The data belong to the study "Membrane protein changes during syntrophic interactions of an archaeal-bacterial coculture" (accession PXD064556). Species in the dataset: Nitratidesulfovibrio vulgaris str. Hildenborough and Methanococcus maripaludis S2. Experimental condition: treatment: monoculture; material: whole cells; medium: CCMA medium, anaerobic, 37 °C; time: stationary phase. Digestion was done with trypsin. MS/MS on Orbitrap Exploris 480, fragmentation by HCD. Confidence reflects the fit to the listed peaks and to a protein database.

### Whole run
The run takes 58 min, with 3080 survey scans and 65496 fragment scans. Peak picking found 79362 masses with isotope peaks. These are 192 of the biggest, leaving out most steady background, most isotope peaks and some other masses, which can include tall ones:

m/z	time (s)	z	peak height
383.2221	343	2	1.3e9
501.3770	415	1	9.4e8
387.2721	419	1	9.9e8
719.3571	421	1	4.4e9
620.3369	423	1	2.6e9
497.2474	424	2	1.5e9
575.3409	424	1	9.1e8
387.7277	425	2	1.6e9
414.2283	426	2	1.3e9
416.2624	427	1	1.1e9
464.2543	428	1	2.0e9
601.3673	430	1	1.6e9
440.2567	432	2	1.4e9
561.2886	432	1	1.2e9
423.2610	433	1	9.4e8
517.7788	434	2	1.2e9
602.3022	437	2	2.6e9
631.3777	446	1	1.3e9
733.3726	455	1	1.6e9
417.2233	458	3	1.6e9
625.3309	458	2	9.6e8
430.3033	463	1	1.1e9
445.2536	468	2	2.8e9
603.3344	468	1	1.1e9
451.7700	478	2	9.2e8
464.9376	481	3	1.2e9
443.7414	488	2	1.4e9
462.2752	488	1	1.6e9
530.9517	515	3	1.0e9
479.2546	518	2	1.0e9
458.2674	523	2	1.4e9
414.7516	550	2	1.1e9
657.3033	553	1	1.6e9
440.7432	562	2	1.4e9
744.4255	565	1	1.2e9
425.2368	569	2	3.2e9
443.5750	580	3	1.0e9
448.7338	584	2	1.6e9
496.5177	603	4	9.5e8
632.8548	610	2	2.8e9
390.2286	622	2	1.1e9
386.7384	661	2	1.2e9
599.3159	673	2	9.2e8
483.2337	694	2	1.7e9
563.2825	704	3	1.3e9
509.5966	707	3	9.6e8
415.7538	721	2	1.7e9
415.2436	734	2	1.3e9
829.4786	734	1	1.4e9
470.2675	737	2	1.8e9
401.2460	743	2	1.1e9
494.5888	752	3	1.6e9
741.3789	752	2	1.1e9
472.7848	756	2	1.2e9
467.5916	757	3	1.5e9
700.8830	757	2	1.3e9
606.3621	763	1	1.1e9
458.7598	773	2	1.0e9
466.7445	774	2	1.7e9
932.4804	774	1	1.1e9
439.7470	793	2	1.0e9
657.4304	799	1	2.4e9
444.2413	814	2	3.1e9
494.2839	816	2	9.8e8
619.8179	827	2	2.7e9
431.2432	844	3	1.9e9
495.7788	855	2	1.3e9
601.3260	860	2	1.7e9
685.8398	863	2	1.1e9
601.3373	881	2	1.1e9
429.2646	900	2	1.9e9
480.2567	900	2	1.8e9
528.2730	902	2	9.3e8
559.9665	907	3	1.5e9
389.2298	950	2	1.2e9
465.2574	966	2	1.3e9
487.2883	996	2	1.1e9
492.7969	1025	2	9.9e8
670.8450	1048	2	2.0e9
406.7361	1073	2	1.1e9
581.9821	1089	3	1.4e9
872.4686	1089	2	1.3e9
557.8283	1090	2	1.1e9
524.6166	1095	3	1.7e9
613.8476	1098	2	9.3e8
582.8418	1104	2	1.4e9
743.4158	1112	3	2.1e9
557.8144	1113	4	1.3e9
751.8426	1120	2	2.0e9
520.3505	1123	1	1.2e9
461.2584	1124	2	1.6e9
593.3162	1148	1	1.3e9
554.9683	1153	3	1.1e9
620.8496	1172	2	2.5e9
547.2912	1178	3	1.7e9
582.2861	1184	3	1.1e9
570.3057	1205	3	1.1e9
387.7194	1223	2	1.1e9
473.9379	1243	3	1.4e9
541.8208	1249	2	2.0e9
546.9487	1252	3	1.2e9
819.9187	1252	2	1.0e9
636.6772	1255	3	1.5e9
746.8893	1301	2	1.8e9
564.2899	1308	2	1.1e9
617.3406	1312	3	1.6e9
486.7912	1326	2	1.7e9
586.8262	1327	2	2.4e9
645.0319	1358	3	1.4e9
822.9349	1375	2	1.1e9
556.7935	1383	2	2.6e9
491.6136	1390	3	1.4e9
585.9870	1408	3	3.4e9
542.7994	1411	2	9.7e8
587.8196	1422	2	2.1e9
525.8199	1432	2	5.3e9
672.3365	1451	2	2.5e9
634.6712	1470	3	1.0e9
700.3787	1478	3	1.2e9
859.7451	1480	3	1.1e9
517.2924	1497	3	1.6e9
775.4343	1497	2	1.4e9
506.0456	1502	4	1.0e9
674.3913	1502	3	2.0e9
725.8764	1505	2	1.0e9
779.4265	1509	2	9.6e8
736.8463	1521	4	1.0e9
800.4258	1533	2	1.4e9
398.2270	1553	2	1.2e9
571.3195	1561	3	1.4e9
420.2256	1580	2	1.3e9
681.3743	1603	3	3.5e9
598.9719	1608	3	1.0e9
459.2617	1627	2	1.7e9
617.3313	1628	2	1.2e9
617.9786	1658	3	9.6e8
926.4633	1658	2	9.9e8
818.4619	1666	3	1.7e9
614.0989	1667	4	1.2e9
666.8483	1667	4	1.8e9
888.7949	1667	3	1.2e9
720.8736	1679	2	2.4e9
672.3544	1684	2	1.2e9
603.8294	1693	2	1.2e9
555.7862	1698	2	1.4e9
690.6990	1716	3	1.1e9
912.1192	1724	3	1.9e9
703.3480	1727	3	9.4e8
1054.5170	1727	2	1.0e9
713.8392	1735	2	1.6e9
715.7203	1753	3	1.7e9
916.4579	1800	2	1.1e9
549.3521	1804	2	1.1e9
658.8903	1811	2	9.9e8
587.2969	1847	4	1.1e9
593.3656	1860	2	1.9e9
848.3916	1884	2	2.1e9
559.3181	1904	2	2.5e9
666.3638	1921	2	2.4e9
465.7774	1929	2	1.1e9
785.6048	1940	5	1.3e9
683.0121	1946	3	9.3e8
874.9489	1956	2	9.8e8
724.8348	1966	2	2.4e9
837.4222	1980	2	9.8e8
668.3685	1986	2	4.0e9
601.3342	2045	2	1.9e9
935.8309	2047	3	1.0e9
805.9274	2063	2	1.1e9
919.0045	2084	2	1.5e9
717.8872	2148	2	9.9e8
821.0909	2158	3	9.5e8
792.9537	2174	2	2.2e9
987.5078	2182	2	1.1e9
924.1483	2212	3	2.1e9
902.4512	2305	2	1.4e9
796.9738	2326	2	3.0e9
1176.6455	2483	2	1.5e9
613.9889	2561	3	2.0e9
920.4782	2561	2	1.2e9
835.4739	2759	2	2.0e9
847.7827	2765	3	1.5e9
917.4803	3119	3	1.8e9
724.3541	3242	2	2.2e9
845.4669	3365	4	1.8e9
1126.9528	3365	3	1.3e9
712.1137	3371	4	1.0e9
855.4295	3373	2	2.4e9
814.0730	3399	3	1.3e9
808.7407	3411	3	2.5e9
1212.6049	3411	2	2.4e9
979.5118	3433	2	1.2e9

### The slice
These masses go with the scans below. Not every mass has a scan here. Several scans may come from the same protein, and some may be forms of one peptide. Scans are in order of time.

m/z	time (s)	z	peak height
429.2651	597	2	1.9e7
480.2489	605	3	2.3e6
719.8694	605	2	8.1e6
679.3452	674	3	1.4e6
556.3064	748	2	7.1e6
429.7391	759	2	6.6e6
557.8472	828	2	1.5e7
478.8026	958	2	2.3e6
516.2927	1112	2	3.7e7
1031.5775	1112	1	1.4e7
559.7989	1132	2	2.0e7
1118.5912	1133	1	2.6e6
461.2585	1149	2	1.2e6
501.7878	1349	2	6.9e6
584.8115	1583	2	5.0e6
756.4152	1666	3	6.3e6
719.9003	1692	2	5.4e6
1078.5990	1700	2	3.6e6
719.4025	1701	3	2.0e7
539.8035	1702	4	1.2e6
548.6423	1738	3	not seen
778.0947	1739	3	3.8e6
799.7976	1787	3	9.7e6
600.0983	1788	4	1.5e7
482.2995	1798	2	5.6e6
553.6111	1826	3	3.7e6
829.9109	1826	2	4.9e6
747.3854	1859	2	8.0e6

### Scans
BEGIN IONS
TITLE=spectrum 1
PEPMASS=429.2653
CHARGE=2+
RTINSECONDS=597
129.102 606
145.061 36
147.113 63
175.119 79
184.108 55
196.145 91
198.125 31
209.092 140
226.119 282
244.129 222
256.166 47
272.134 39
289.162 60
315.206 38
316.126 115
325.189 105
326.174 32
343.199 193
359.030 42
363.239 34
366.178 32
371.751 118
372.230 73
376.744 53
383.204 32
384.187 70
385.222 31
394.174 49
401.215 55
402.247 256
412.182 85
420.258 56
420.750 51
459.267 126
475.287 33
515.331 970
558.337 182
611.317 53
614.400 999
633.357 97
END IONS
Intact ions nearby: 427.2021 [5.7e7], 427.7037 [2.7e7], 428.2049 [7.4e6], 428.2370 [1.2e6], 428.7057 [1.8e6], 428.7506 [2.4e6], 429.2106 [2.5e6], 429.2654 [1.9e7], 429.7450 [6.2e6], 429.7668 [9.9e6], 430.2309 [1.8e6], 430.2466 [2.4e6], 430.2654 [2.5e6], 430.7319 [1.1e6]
ID: DKVILNR
Match confidence: 50%
Competing matches: DKVLLNR 50%
Mass alone cannot separate the I and L versions.
Explained peaks for the first candidate: {"175.12": "y1", "226.12": "b2-H2O", "244.13": "b2", "272.13": "y2-NH3", "289.16": "y2", "315.21": "a3", "325.19": "b3-H2O", "326.17": "b3-NH3", "343.20": "b3", "363.24": "y6-NH3^2+", "371.75": "y6^2+", "385.22": "y3-NH3", "402.25": "y3", "420.26": "precursor-H2O^2+", "420.75": "precursor-NH3^2+", "515.33": "y4", "614.40": "y5"}

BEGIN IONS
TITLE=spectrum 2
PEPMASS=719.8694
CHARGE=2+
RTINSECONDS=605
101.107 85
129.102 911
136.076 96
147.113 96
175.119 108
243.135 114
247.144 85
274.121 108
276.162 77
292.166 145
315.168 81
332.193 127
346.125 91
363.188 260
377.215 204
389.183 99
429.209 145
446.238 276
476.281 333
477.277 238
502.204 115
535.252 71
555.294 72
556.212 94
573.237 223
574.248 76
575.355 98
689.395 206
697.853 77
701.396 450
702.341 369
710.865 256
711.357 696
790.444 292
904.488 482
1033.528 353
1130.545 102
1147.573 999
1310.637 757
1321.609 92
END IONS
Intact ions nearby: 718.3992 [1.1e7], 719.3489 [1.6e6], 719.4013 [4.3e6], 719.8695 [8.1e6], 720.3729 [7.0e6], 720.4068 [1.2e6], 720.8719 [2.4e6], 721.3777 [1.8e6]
ID: KYNENTNVVTTR
Match confidence: 99%
Explained peaks: {"101.11": "a1", "136.08": "Y immonium", "175.12": "y1", "292.17": "b2", "315.17": "int(TNV)", "377.22": "y3", "389.18": "b3-NH3", "429.21": "int(NTNV)", "476.28": "y4", "535.25": "b4", "575.36": "y5", "689.40": "y6", "710.87": "precursor-H2O^2+", "711.36": "precursor-NH3^2+", "790.44": "y7", "904.49": "y8", "1033.53": "y9", "1130.55": "y10-NH3", "1147.57": "y10", "1310.64": "y11"}

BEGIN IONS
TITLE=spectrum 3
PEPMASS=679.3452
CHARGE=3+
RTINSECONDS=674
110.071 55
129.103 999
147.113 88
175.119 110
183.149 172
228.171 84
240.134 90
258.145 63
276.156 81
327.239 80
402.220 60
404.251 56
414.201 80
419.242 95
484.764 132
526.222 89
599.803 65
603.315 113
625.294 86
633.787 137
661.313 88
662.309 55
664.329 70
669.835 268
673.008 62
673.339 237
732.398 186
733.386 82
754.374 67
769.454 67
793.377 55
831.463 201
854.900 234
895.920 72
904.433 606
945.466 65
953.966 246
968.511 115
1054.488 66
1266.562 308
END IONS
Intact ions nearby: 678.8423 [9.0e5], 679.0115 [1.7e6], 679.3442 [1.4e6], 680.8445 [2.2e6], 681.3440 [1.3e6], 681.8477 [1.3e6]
ID: no confident match
Some peaks fit a peptide that may have been co-isolated: KVVGEQKPDNFEEMKEK, charge 3, m/z 679.01; its peaks: y1 147.11, b2 228.17, y2 276.16, b3 327.24, y3 404.25, y5 664.33, b7 769.45, y6 793.38, y8 1054.49, y10 1266.56

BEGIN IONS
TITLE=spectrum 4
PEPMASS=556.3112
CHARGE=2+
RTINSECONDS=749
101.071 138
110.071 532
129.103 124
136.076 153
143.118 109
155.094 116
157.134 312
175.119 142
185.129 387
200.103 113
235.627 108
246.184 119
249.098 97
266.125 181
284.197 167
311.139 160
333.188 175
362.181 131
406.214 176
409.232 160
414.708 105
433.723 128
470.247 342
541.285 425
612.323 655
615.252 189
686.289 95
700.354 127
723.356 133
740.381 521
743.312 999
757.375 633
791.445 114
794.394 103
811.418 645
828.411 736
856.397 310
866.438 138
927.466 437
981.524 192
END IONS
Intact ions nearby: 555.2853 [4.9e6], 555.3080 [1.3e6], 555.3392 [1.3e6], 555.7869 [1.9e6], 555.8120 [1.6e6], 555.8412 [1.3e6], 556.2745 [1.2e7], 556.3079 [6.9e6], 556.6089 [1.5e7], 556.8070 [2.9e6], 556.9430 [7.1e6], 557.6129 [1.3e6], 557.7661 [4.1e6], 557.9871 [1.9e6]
ID: AIVAGGAYPHR
Match confidence: 90%
Explained peaks: {"110.07": "H immonium", "136.08": "Y immonium", "157.13": "a2", "175.12": "y1", "185.13": "b2", "284.20": "b3", "409.23": "y3", "414.71": "y8^2+", "700.35": "y6", "757.38": "y7", "828.41": "y8"}

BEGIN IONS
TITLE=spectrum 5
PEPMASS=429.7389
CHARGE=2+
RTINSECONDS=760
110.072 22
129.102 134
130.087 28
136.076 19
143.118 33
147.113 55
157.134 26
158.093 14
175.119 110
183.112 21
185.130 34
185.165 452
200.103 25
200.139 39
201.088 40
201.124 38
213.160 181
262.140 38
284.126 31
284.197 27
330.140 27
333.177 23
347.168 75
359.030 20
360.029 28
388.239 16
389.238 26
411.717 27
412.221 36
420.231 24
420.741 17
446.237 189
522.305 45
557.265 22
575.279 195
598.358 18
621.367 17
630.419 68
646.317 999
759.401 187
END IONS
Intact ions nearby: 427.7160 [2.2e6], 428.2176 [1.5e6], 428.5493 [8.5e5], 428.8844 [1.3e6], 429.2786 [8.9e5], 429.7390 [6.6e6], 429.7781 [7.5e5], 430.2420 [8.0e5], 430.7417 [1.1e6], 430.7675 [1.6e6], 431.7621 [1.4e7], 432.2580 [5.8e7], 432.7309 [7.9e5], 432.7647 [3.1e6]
ID: VLAEVGDR
Match confidence: 99%
Explained peaks: {"157.13": "int(LA-CO)", "158.09": "y1-NH3", "175.12": "y1", "185.13": "int(LA)", "185.17": "a2", "201.09": "int(AE)", "213.16": "b2", "284.20": "b3", "330.14": "y3-NH3", "347.17": "y3", "446.24": "y4", "557.27": "y5-H2O", "575.28": "y5", "646.32": "y6", "759.40": "y7"}

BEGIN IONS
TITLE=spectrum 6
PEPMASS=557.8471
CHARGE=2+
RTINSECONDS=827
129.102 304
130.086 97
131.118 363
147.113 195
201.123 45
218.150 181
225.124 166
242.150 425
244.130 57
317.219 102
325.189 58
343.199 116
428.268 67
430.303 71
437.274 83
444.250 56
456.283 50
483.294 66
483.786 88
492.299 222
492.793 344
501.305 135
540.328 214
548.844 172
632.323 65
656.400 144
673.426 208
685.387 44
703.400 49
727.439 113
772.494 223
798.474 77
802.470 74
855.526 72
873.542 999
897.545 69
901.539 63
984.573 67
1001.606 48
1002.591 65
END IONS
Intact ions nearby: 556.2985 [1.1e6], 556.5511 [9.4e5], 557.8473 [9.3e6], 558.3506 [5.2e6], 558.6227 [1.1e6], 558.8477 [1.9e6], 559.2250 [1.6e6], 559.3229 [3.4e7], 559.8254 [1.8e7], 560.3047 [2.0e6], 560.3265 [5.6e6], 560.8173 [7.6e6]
ID: LQTVDKIVAK
Match confidence: 99%
Explained peaks: {"129.10": "y1-H2O", "130.09": "y1-NH3", "147.11": "y1", "201.12": "y2-NH3", "218.15": "y2", "225.12": "b2-NH3", "242.15": "b2", "244.13": "int(DK)", "317.22": "y3", "325.19": "b3-H2O", "343.20": "b3", "428.27": "y8-H2O^2+", "430.30": "y4", "437.27": "y8^2+", "456.28": "int(VDKI)", "492.30": "y9-H2O^2+", "492.79": "y9-NH3^2+", "501.31": "y9^2+", "548.84": "precursor-H2O^2+", "656.40": "y6-NH3", "673.43": "y6", "685.39": "b6", "772.49": "y7", "798.47": "b7", "855.53": "y8-H2O", "873.54": "y8", "897.55": "b8", "984.57": "y9-NH3", "1001.61": "y9"}
Likely co-fragmented peptide: ITVVEVKEAK, charge 2, m/z 558.34; its peaks: y6 703.40, y7 802.47, y8 901.54, y9 1002.59

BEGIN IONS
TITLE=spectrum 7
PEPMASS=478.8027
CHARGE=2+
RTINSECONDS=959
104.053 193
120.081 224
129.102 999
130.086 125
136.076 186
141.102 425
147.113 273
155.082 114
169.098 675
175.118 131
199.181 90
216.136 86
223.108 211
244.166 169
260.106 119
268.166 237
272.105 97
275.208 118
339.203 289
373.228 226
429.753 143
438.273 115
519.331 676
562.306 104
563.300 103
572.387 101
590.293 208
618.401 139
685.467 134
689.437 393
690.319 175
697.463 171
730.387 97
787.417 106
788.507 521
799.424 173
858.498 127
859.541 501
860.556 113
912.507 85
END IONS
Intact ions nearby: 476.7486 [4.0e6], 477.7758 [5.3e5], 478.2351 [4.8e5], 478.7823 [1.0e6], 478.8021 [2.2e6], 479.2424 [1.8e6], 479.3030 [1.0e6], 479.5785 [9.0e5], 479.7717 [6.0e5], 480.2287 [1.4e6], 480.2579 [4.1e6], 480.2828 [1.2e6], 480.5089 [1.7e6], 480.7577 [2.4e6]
ID: PAVAVPFKK
Match confidence: 99%
Explained peaks: {"120.08": "F immonium", "129.10": "y1-H2O", "130.09": "y1-NH3", "141.10": "a2", "147.11": "y1", "169.10": "b2", "268.17": "b3", "275.21": "y2", "339.20": "b4", "373.23": "int(PFK)", "438.27": "b5", "519.33": "y4", "618.40": "y5", "689.44": "y6", "788.51": "y7", "859.54": "y8"}

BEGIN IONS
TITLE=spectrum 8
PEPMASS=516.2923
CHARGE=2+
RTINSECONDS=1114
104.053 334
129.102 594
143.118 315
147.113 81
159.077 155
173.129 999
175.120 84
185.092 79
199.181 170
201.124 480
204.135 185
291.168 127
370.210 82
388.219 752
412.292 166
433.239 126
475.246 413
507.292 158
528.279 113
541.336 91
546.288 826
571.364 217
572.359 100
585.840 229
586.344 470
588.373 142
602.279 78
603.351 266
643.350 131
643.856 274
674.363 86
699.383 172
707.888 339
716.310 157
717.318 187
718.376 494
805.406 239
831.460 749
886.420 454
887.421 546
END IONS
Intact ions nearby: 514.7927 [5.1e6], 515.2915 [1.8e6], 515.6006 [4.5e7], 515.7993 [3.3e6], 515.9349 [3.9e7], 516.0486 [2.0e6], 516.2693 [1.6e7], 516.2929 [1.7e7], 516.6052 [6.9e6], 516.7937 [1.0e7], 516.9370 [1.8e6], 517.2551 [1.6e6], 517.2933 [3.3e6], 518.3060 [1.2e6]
ID: TVIDGLAQSK
Match confidence: 99%
Explained peaks: {"129.10": "y1-H2O", "147.11": "y1", "173.13": "a2", "201.12": "b2", "370.21": "int(GLAQ)", "433.24": "y4", "507.29": "precursor-H2O^2+", "603.35": "y6", "718.38": "y7", "831.46": "y8"}
Likely co-fragmented peptide: GIKIEDDDIASPSGK, charge 3, m/z 515.60; its peaks: y2 204.14, y3 291.17, y4 388.22, b4 412.29, b5 541.34, y6 546.29, b8 886.42

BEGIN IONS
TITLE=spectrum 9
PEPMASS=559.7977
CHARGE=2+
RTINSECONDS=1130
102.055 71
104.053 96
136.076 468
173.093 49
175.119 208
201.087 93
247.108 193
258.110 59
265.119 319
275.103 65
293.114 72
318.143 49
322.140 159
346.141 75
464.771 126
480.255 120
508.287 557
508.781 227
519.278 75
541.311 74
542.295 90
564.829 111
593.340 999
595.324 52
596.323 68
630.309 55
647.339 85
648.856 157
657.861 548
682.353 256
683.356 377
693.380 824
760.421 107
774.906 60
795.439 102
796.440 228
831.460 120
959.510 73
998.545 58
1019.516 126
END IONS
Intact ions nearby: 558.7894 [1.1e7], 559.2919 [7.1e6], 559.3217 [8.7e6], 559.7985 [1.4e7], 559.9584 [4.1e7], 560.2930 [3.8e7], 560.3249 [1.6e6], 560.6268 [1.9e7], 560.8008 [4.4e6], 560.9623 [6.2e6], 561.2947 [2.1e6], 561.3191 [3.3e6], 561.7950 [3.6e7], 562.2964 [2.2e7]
ID: VGMAIQGVESK
Match confidence: 90%
Explained peaks: {"102.06": "E immonium", "104.05": "M immonium", "519.28": "y5", "630.31": "y6-NH3", "647.34": "y6", "760.42": "y7", "831.46": "y8", "1019.52": "y10"}

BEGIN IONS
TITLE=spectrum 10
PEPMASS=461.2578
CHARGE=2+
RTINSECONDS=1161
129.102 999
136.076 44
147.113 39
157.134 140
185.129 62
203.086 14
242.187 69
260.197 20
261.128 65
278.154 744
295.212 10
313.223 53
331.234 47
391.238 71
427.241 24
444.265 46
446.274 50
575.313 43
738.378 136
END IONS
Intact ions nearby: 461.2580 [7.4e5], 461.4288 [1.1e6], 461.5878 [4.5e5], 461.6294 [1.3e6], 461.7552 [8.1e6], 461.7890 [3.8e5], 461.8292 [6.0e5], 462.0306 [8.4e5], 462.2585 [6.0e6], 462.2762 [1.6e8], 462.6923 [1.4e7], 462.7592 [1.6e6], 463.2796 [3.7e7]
ID: no peptide assigned

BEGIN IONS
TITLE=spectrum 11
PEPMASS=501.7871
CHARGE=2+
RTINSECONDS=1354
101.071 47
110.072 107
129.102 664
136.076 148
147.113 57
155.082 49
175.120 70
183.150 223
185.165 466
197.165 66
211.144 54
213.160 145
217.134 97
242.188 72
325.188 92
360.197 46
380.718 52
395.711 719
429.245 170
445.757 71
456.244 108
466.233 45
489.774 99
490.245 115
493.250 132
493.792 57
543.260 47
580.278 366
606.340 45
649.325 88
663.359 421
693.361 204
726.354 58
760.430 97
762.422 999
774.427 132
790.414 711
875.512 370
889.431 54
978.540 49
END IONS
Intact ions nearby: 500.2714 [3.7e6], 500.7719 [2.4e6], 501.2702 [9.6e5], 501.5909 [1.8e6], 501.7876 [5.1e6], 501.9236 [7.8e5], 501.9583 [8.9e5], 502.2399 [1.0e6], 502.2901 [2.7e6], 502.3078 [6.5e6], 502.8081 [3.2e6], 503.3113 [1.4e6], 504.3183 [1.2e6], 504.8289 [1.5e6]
ID: VLPINMSTK
Match confidence: 99%
Explained peaks: {"129.10": "y1-H2O", "147.11": "y1", "185.17": "a2", "213.16": "b2", "325.19": "int(PIN)", "395.71": "y7^2+", "466.23": "y4", "543.26": "int(PINMS)", "580.28": "y5", "693.36": "y6", "790.41": "y7"}
Likely co-fragmented peptide: KLVGIFGNR, charge 2, m/z 502.31; its peaks: y1 175.12, b2 242.19, y4 493.25, y5 606.34, y6 663.36, y7 762.42, y8 875.51

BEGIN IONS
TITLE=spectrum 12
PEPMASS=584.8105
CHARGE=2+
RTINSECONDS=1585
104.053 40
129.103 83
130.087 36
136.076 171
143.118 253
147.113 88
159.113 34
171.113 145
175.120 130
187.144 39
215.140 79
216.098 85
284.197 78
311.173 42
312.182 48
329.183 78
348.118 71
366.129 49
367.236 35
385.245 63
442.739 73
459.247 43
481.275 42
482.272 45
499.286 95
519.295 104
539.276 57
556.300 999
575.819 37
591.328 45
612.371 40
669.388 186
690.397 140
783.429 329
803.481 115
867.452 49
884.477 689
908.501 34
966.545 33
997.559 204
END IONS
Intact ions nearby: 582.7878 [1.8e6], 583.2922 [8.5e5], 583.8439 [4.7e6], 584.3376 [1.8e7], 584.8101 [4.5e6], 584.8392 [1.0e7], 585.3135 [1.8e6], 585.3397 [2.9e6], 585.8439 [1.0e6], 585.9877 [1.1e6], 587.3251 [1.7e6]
ID: MPLDHAFPIK
Match confidence: 60%
Explained peaks: {"104.05": "M immonium", "129.10": "y1-H2O", "130.09": "y1-NH3", "147.11": "y1", "519.30": "y9^2+", "575.82": "precursor-H2O^2+"}

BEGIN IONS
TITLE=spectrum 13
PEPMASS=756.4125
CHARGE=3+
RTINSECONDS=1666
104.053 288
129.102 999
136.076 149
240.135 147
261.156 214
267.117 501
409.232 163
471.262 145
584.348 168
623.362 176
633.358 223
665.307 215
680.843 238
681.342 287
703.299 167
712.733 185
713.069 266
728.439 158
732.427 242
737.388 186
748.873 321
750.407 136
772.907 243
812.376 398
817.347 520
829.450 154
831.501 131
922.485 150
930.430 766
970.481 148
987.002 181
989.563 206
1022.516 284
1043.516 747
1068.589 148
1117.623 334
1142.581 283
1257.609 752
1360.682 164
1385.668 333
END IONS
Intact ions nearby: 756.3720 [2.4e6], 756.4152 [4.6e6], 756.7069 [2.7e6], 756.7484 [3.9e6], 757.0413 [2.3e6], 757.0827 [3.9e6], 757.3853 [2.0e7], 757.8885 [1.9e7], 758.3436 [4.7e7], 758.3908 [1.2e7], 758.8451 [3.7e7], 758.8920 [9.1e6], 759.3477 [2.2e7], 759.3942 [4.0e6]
ID: MPLDHAFPIKGAGTVVTGTINK
Match confidence: 90%
Explained peaks: {"104.05": "M immonium", "129.10": "y1-H2O", "261.16": "y2", "623.36": "y13^2+", "633.36": "y6", "665.31": "b6", "712.73": "y21^3+", "713.07": "y21^3+ M+1", "732.43": "y7", "750.41": "precursor-H2O^3+", "812.38": "b7", "831.50": "y8", "989.56": "y10", "1022.52": "b9", "1068.59": "y21^2+", "1117.62": "y12"}

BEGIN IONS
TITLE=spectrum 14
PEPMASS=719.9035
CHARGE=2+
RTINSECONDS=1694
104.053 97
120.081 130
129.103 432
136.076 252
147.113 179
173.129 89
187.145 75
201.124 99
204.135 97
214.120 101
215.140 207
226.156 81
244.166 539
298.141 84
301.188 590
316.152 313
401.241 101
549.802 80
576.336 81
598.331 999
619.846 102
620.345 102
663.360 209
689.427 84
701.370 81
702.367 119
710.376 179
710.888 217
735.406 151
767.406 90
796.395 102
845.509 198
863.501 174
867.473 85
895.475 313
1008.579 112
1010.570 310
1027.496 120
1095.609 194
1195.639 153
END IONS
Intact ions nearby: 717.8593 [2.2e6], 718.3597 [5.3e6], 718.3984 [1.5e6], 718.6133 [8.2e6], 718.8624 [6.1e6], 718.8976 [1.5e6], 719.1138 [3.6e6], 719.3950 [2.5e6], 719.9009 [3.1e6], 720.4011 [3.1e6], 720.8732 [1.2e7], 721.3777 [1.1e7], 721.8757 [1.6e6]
ID: ISDIFKYNLTPK
Match confidence: 99%
Explained peaks: {"120.08": "F immonium", "129.10": "y1-H2O", "136.08": "Y immonium", "147.11": "y1", "173.13": "a2", "187.15": "int(LT-CO)", "201.12": "b2", "215.14": "int(LT)", "226.16": "y2-H2O", "244.17": "y2", "298.14": "b3-H2O", "316.15": "b3", "619.85": "y10^2+", "620.35": "y10^2+ M+1", "663.36": "y11^2+", "735.41": "y6", "863.50": "y7", "1010.57": "y8", "1195.64": "b10"}

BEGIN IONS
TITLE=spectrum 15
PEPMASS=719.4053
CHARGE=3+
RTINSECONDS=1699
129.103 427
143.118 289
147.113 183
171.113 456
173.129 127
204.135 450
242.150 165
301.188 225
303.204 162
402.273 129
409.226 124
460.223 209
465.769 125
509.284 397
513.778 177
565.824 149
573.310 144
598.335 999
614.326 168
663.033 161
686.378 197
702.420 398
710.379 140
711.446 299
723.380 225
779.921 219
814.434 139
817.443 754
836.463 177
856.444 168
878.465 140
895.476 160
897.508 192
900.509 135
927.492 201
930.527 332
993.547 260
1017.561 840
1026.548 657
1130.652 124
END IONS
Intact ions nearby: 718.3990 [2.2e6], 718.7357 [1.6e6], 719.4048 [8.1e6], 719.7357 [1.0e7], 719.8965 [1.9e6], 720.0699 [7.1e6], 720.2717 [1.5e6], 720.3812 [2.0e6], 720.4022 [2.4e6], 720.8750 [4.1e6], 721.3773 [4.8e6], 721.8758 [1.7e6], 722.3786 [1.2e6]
ID: VAADKLIGEEISIDGKDVVGK
Match confidence: 99%
Explained peaks: {"129.10": "y1-H2O", "143.12": "a2", "147.11": "y1", "171.11": "b2", "204.14": "y2", "242.15": "b3", "303.20": "y3", "402.27": "y4", "409.23": "y8^2+", "465.77": "y9^2+", "509.28": "y10^2+", "513.78": "b10^2+", "565.82": "y11^2+", "686.38": "y20^3+", "702.42": "y7", "711.45": "b7", "723.38": "y14^2+", "779.92": "y15^2+", "817.44": "y8", "836.46": "y16^2+", "897.51": "b9", "900.51": "y17^2+", "927.49": "b18^2+", "930.53": "y9", "993.55": "y19^2+", "1017.56": "y10", "1026.55": "b10", "1130.65": "y11"}

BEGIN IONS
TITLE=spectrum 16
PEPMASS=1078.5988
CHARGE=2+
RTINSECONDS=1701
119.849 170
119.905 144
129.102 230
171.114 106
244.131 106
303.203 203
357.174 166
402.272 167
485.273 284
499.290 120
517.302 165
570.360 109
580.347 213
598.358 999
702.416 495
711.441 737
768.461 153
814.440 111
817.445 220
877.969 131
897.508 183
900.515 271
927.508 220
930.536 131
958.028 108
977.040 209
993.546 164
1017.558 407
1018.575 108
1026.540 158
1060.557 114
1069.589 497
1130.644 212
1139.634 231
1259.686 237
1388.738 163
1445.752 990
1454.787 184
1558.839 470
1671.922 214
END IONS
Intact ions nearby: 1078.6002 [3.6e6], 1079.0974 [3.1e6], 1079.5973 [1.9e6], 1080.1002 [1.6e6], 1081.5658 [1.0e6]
The same neutral mass as scan 15, at another charge and at about the same time. Recurring here: scan 15's y4, y7, y8, y9, y10, y11, y17^2+ and y19^2+.
ID: VAADKLIGEEISIDGKDVVGK
Match confidence: 99%
Explained peaks: {"129.10": "y1-H2O", "171.11": "b2", "244.13": "int(DK)", "303.20": "y3", "357.17": "b4", "402.27": "y4", "485.27": "b5", "499.29": "y5-H2O", "517.30": "y5", "570.36": "a6", "580.35": "b6-H2O", "598.36": "b6", "702.42": "y7", "711.44": "b7", "768.46": "b8", "817.45": "y8", "877.97": "b17^2+", "897.51": "b9", "900.52": "y17^2+", "927.51": "b18^2+", "930.54": "y9", "958.03": "y18^2+", "977.04": "b19^2+", "993.55": "y19^2+", "1017.56": "y10", "1026.54": "b10", "1069.59": "precursor-H2O^2+", "1130.64": "y11", "1139.63": "b11", "1259.69": "y12", "1388.74": "y13", "1445.75": "y14", "1454.79": "b14", "1558.84": "y15", "1671.92": "y16"}

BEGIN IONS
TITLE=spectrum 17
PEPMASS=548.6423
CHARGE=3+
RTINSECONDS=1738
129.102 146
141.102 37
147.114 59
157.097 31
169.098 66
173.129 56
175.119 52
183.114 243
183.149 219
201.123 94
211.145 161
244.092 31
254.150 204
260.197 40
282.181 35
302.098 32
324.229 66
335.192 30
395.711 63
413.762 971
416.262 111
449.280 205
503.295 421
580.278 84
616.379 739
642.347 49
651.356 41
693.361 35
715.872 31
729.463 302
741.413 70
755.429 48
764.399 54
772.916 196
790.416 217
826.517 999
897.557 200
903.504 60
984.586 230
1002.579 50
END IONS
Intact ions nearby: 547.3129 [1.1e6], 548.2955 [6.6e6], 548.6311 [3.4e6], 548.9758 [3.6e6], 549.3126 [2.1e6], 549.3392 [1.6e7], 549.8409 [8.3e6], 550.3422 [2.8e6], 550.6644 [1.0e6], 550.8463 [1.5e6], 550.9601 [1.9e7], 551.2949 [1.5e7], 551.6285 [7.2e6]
Against scan 11, this peptide measures about 641.35 Da heavier. The peaks in common include scan 11's y1, y5, y6, y7 and y7^2+.
ID: VGDELKVLPINMSTK
Match confidence: 99%
Explained peaks: {"129.10": "a2", "147.11": "y1", "157.10": "b2", "335.19": "y3", "395.71": "y7^2+", "580.28": "y5", "642.35": "b6", "693.36": "y6", "741.41": "b7", "764.40": "y14-NH3^2+", "772.92": "y14^2+", "790.42": "y7", "903.50": "y8", "1002.58": "y9"}
Likely co-fragmented peptide: LSAPILSGAIR, charge 2, m/z 549.34; its peaks: y1 175.12, b2 201.12, y4 416.26, y5 503.30, y6 616.38, y7 729.46, y8 826.52, y9 897.56, y10 984.59

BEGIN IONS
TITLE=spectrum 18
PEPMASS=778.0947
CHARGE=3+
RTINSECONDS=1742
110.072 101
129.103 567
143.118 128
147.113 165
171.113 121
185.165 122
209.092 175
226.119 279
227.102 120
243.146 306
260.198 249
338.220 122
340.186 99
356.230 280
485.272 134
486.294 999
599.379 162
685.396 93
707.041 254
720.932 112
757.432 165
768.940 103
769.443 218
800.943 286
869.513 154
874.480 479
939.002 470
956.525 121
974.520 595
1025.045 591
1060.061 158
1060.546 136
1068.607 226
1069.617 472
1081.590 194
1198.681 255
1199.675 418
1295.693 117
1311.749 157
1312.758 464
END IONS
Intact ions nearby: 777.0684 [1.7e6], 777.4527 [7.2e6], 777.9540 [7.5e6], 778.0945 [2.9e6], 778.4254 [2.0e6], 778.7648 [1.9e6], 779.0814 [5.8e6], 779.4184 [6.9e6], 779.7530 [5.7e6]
ID: GLLTAEFSGTVENRDKVILNR
Match confidence: 90%
Explained peaks: {"143.12": "a2", "171.11": "b2", "757.43": "y13^2+", "800.94": "y14^2+", "874.48": "y15^2+", "939.00": "y16^2+", "974.52": "y17^2+", "1025.05": "y18^2+", "1081.59": "y19^2+"}
Likely co-fragmented peptide: NKLESLNGVIPEIK, charge 2, m/z 777.45; its peaks: y1 147.11, b2 243.15, y2 260.20, b3 356.23, b4 485.27, y4 486.29, y5 599.38, y8 869.51, b10 1068.61, y11 1198.68

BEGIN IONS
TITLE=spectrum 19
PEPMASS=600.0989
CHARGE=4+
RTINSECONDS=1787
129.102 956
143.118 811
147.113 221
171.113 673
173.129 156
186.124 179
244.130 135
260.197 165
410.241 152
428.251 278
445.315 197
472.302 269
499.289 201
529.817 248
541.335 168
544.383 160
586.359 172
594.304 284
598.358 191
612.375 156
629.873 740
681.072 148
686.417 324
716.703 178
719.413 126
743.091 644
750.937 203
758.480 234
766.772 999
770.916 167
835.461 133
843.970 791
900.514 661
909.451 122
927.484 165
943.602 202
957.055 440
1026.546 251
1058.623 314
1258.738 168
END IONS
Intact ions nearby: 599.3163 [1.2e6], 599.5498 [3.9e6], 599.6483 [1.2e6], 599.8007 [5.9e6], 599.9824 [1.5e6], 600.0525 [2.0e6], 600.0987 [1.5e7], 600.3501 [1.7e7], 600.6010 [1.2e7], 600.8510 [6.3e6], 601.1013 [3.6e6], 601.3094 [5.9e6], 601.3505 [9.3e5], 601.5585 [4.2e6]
Relative to scan 15, the neutral mass is about 241.17 Da heavier. The peaks in common include that scan's b2, b10 and y1. Moved by the same mass, divided by the ion's charge: scan 15's y2 to 445.32 (y4 here), y3 to 544.38 (y5 here), y7 to 943.60 (y9 here), y8 to 1058.62 (y10 here), y8^2+ to 529.82 (y10^2+ here).
ID: VAADKLIGEEISIDGKDVVGKIK
Match confidence: 99%
Explained peaks: {"129.10": "y1-H2O", "143.12": "a2", "147.11": "y1", "171.11": "b2", "186.12": "int(GK)", "244.13": "int(DK)", "260.20": "y2", "428.25": "int(ADKL)", "445.32": "y4", "472.30": "y9^2+", "529.82": "y10^2+", "544.38": "y5", "586.36": "y11^2+", "598.36": "b6", "629.87": "y12^2+", "681.07": "y19^3+", "686.42": "y13^2+", "719.41": "y20^3+", "743.09": "y21^3+", "750.94": "y14^2+", "758.48": "y7", "766.77": "y22^3+", "835.46": "y16-NH3^2+", "843.97": "y16^2+", "900.51": "y17^2+", "943.60": "y9", "957.06": "y18^2+", "1026.55": "b10", "1058.62": "y10", "1258.74": "y12"}

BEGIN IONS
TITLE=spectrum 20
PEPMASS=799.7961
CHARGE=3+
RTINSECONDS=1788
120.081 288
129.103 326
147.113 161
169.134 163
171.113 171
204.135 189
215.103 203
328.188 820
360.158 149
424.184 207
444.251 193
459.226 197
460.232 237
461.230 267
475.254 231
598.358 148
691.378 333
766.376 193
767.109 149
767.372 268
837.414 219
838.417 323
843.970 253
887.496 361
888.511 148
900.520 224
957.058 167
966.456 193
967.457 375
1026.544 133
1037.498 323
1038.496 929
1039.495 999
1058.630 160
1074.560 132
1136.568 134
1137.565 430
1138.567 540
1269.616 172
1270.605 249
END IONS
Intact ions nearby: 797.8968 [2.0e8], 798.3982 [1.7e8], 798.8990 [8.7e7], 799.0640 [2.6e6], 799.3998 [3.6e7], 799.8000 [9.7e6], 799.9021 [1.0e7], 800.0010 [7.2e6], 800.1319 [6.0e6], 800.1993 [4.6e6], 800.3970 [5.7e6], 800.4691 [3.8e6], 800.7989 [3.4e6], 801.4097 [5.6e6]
Same neutral mass as scan 19, in a different charge state and at about the same time. Shared peaks include scan 19's b2, b6, b10, y1, y10, y16^2+, y17^2+ and y18^2+.
ID: VAADKLIGEEISIDGKDVVGKIK
Match confidence: 90%
Explained peaks: {"129.10": "y1-H2O", "147.11": "y1", "171.11": "b2", "598.36": "b6", "843.97": "y16^2+", "900.52": "y17^2+", "957.06": "y18^2+", "1026.54": "b10", "1058.63": "y10"}

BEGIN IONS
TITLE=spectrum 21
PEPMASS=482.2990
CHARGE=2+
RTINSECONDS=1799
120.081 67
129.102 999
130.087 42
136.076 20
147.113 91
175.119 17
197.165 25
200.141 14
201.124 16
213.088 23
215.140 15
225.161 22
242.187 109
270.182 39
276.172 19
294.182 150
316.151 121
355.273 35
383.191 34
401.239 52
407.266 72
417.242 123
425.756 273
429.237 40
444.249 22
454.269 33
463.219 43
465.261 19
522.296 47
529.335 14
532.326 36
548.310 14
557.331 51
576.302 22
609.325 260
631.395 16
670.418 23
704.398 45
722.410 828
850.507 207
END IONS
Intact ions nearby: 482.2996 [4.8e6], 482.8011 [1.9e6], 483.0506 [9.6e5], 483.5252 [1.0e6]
ID: IKISDIFK
Match confidence: 99%
Explained peaks: {"120.08": "F immonium", "129.10": "y1-H2O", "130.09": "y1-NH3", "147.11": "y1", "201.12": "int(IS)", "225.16": "b2-NH3", "242.19": "b2", "276.17": "y2-H2O", "294.18": "y2", "316.15": "int(ISD)", "355.27": "b3", "407.27": "y3", "417.24": "y7-NH3^2+", "425.76": "y7^2+", "429.24": "int(ISDI)", "444.25": "int(KISD)", "463.22": "int(SDIF)", "522.30": "y4", "529.34": "a5", "557.33": "b5", "609.33": "y5", "670.42": "b6", "704.40": "y6-H2O", "722.41": "y6", "850.51": "y7"}

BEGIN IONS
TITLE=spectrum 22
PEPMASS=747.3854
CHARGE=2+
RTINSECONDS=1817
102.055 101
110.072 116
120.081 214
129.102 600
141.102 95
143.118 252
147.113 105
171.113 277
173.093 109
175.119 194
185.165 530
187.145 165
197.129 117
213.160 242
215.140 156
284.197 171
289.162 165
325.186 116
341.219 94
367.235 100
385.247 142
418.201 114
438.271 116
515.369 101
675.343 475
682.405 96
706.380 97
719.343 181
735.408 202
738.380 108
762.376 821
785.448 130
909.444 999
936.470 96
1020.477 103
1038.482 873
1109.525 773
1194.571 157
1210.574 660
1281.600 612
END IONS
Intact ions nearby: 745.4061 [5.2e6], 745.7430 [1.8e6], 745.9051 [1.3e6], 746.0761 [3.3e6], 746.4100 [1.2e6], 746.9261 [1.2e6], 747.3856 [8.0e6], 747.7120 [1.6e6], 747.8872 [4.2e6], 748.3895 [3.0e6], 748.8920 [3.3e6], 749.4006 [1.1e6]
ID: GLLTAEFSGTVENR
Match confidence: 99%
Explained peaks: {"102.06": "E immonium", "120.08": "F immonium", "143.12": "a2", "171.11": "b2", "173.09": "int(TA)", "175.12": "y1", "187.15": "int(LT-CO)", "197.13": "int(LT-H2O)", "215.14": "int(LT)", "284.20": "b3", "289.16": "y2", "367.24": "b4-H2O", "385.25": "b4", "418.20": "y3", "438.27": "b5-H2O", "675.34": "y6", "738.38": "precursor-H2O^2+", "762.38": "y7", "909.44": "y8", "1020.48": "y9-H2O", "1038.48": "y9", "1109.53": "y10", "1210.57": "y11"}

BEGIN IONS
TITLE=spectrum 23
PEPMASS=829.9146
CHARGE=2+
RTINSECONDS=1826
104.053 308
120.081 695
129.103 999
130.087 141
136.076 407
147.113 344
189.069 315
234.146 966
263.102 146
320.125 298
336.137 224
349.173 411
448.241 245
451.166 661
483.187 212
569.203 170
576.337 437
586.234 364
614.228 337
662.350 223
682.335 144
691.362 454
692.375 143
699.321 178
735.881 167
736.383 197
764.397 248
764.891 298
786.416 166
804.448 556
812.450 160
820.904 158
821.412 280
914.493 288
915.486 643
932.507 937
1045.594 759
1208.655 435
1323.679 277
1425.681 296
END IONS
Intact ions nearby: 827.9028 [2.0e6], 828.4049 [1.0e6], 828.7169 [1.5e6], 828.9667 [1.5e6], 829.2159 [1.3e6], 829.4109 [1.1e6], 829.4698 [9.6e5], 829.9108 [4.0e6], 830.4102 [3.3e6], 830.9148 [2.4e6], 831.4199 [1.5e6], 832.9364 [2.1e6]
ID: MGFDYIQLDKVDSK
Match confidence: 99%
Explained peaks: {"104.05": "M immonium", "120.08": "F immonium", "129.10": "y1-H2O", "130.09": "y1-NH3", "136.08": "Y immonium", "147.11": "y1", "189.07": "b2", "234.15": "y2", "263.10": "int(FD)", "320.13": "int(GFD)", "336.14": "b3", "349.17": "y3", "448.24": "y4", "451.17": "b4", "483.19": "int(GFDY)", "576.34": "y5", "586.23": "a5", "614.23": "b5", "662.35": "y11^2+", "691.36": "y6", "735.88": "y12^2+", "736.38": "y12^2+ M+1", "764.40": "y13^2+", "804.45": "y7", "820.90": "precursor-H2O^2+", "821.41": "precursor-H2O^2+ M+1", "914.49": "y8-H2O", "915.49": "y8-NH3", "932.51": "y8", "1045.59": "y9", "1208.66": "y10", "1323.68": "y11", "1425.68": "b12"}

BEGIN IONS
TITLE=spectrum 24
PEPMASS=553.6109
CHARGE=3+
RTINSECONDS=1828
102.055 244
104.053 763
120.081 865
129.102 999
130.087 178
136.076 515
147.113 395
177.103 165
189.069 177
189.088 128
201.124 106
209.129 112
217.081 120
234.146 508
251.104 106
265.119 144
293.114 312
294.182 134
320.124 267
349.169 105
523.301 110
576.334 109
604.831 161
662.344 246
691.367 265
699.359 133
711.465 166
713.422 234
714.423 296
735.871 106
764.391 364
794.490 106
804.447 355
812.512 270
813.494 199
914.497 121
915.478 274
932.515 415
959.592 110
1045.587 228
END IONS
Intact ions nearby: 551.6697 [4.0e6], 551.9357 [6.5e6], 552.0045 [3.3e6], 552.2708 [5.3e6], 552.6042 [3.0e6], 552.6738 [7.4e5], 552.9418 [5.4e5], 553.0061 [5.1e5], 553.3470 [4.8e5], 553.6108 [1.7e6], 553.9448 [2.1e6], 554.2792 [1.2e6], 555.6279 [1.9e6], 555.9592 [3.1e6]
Same neutral mass as scan 23, at another charge and at about the same time. Shared peaks include scan 23's y5, y6, y7, y8, y9, y11^2+, y12^2+ and y13^2+.
ID: MGFDYIQLDKVDSK
Match confidence: 99%
Explained peaks: {"104.05": "M immonium", "120.08": "F immonium", "129.10": "y1-H2O", "130.09": "y1-NH3", "136.08": "Y immonium", "147.11": "y1", "189.07": "b2", "234.15": "y2", "320.12": "int(GFD)", "349.17": "y3", "523.30": "y9^2+", "576.33": "y5", "604.83": "y10^2+", "662.34": "y11^2+", "691.37": "y6", "735.87": "y12^2+", "764.39": "y13^2+", "804.45": "y7", "914.50": "y8-H2O", "915.48": "y8-NH3", "932.52": "y8", "1045.59": "y9"}

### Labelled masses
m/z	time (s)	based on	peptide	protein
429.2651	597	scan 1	DKVILNR (I or L uncertain)	selB
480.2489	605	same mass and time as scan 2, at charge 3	KYNENTNVVTTR	modD
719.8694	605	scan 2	KYNENTNVVTTR	modD
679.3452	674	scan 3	unknown	-
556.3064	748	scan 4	AIVAGGAYPHR	modD
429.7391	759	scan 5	VLAEVGDR	selB
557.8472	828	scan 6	LQTVDKIVAK	selB
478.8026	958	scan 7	PAVAVPFKK	selB
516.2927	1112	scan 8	TVIDGLAQSK	selB
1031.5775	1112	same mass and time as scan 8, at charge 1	TVIDGLAQSK	selB
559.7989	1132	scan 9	VGMAIQGVESK	selB
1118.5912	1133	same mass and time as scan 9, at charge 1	VGMAIQGVESK	selB
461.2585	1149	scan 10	unknown	-
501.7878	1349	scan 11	VLPINMSTK	selB
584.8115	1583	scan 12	MPLDHAFPIK (uncertain)	selB, if the peptide is right
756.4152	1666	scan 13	MPLDHAFPIKGAGTVVTGTINK	selB
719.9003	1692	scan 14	ISDIFKYNLTPK	selB
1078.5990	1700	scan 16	VAADKLIGEEISIDGKDVVGK	selB
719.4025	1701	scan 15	VAADKLIGEEISIDGKDVVGK	selB
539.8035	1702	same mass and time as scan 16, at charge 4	VAADKLIGEEISIDGKDVVGK	selB
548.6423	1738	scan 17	VGDELKVLPINMSTK	selB
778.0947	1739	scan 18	GLLTAEFSGTVENRDKVILNR	selB
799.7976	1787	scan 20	VAADKLIGEEISIDGKDVVGKIK	selB
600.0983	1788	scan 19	VAADKLIGEEISIDGKDVVGKIK	selB
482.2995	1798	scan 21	IKISDIFK	selB
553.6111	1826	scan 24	MGFDYIQLDKVDSK	modD
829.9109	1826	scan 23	MGFDYIQLDKVDSK	modD
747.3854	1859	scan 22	GLLTAEFSGTVENR	selB

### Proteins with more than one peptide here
- Scans 1, 5, 6, 7, 8, 9, 11, 13, 14, 15, 16, 17, 18, 19, 20, 21 and 22: 15 peptides of Selenocysteine-specific elongation factor (selB, Q6LXL4). These scans cover residues 188-209, 214-228, 248-258, 273-296, 309-317, 348-355, 404-436 and 443-463 of its 468 residues. Scan 12 may belong here too.
- Scans 2, 4, 23 and 24: 3 peptides of Nicotinate-nucleotide pyrophosphorylase [carboxylating] (modD, Q6LZV7). These scans cover residues 120-131, 144-154 and 209-222 of its 283 residues.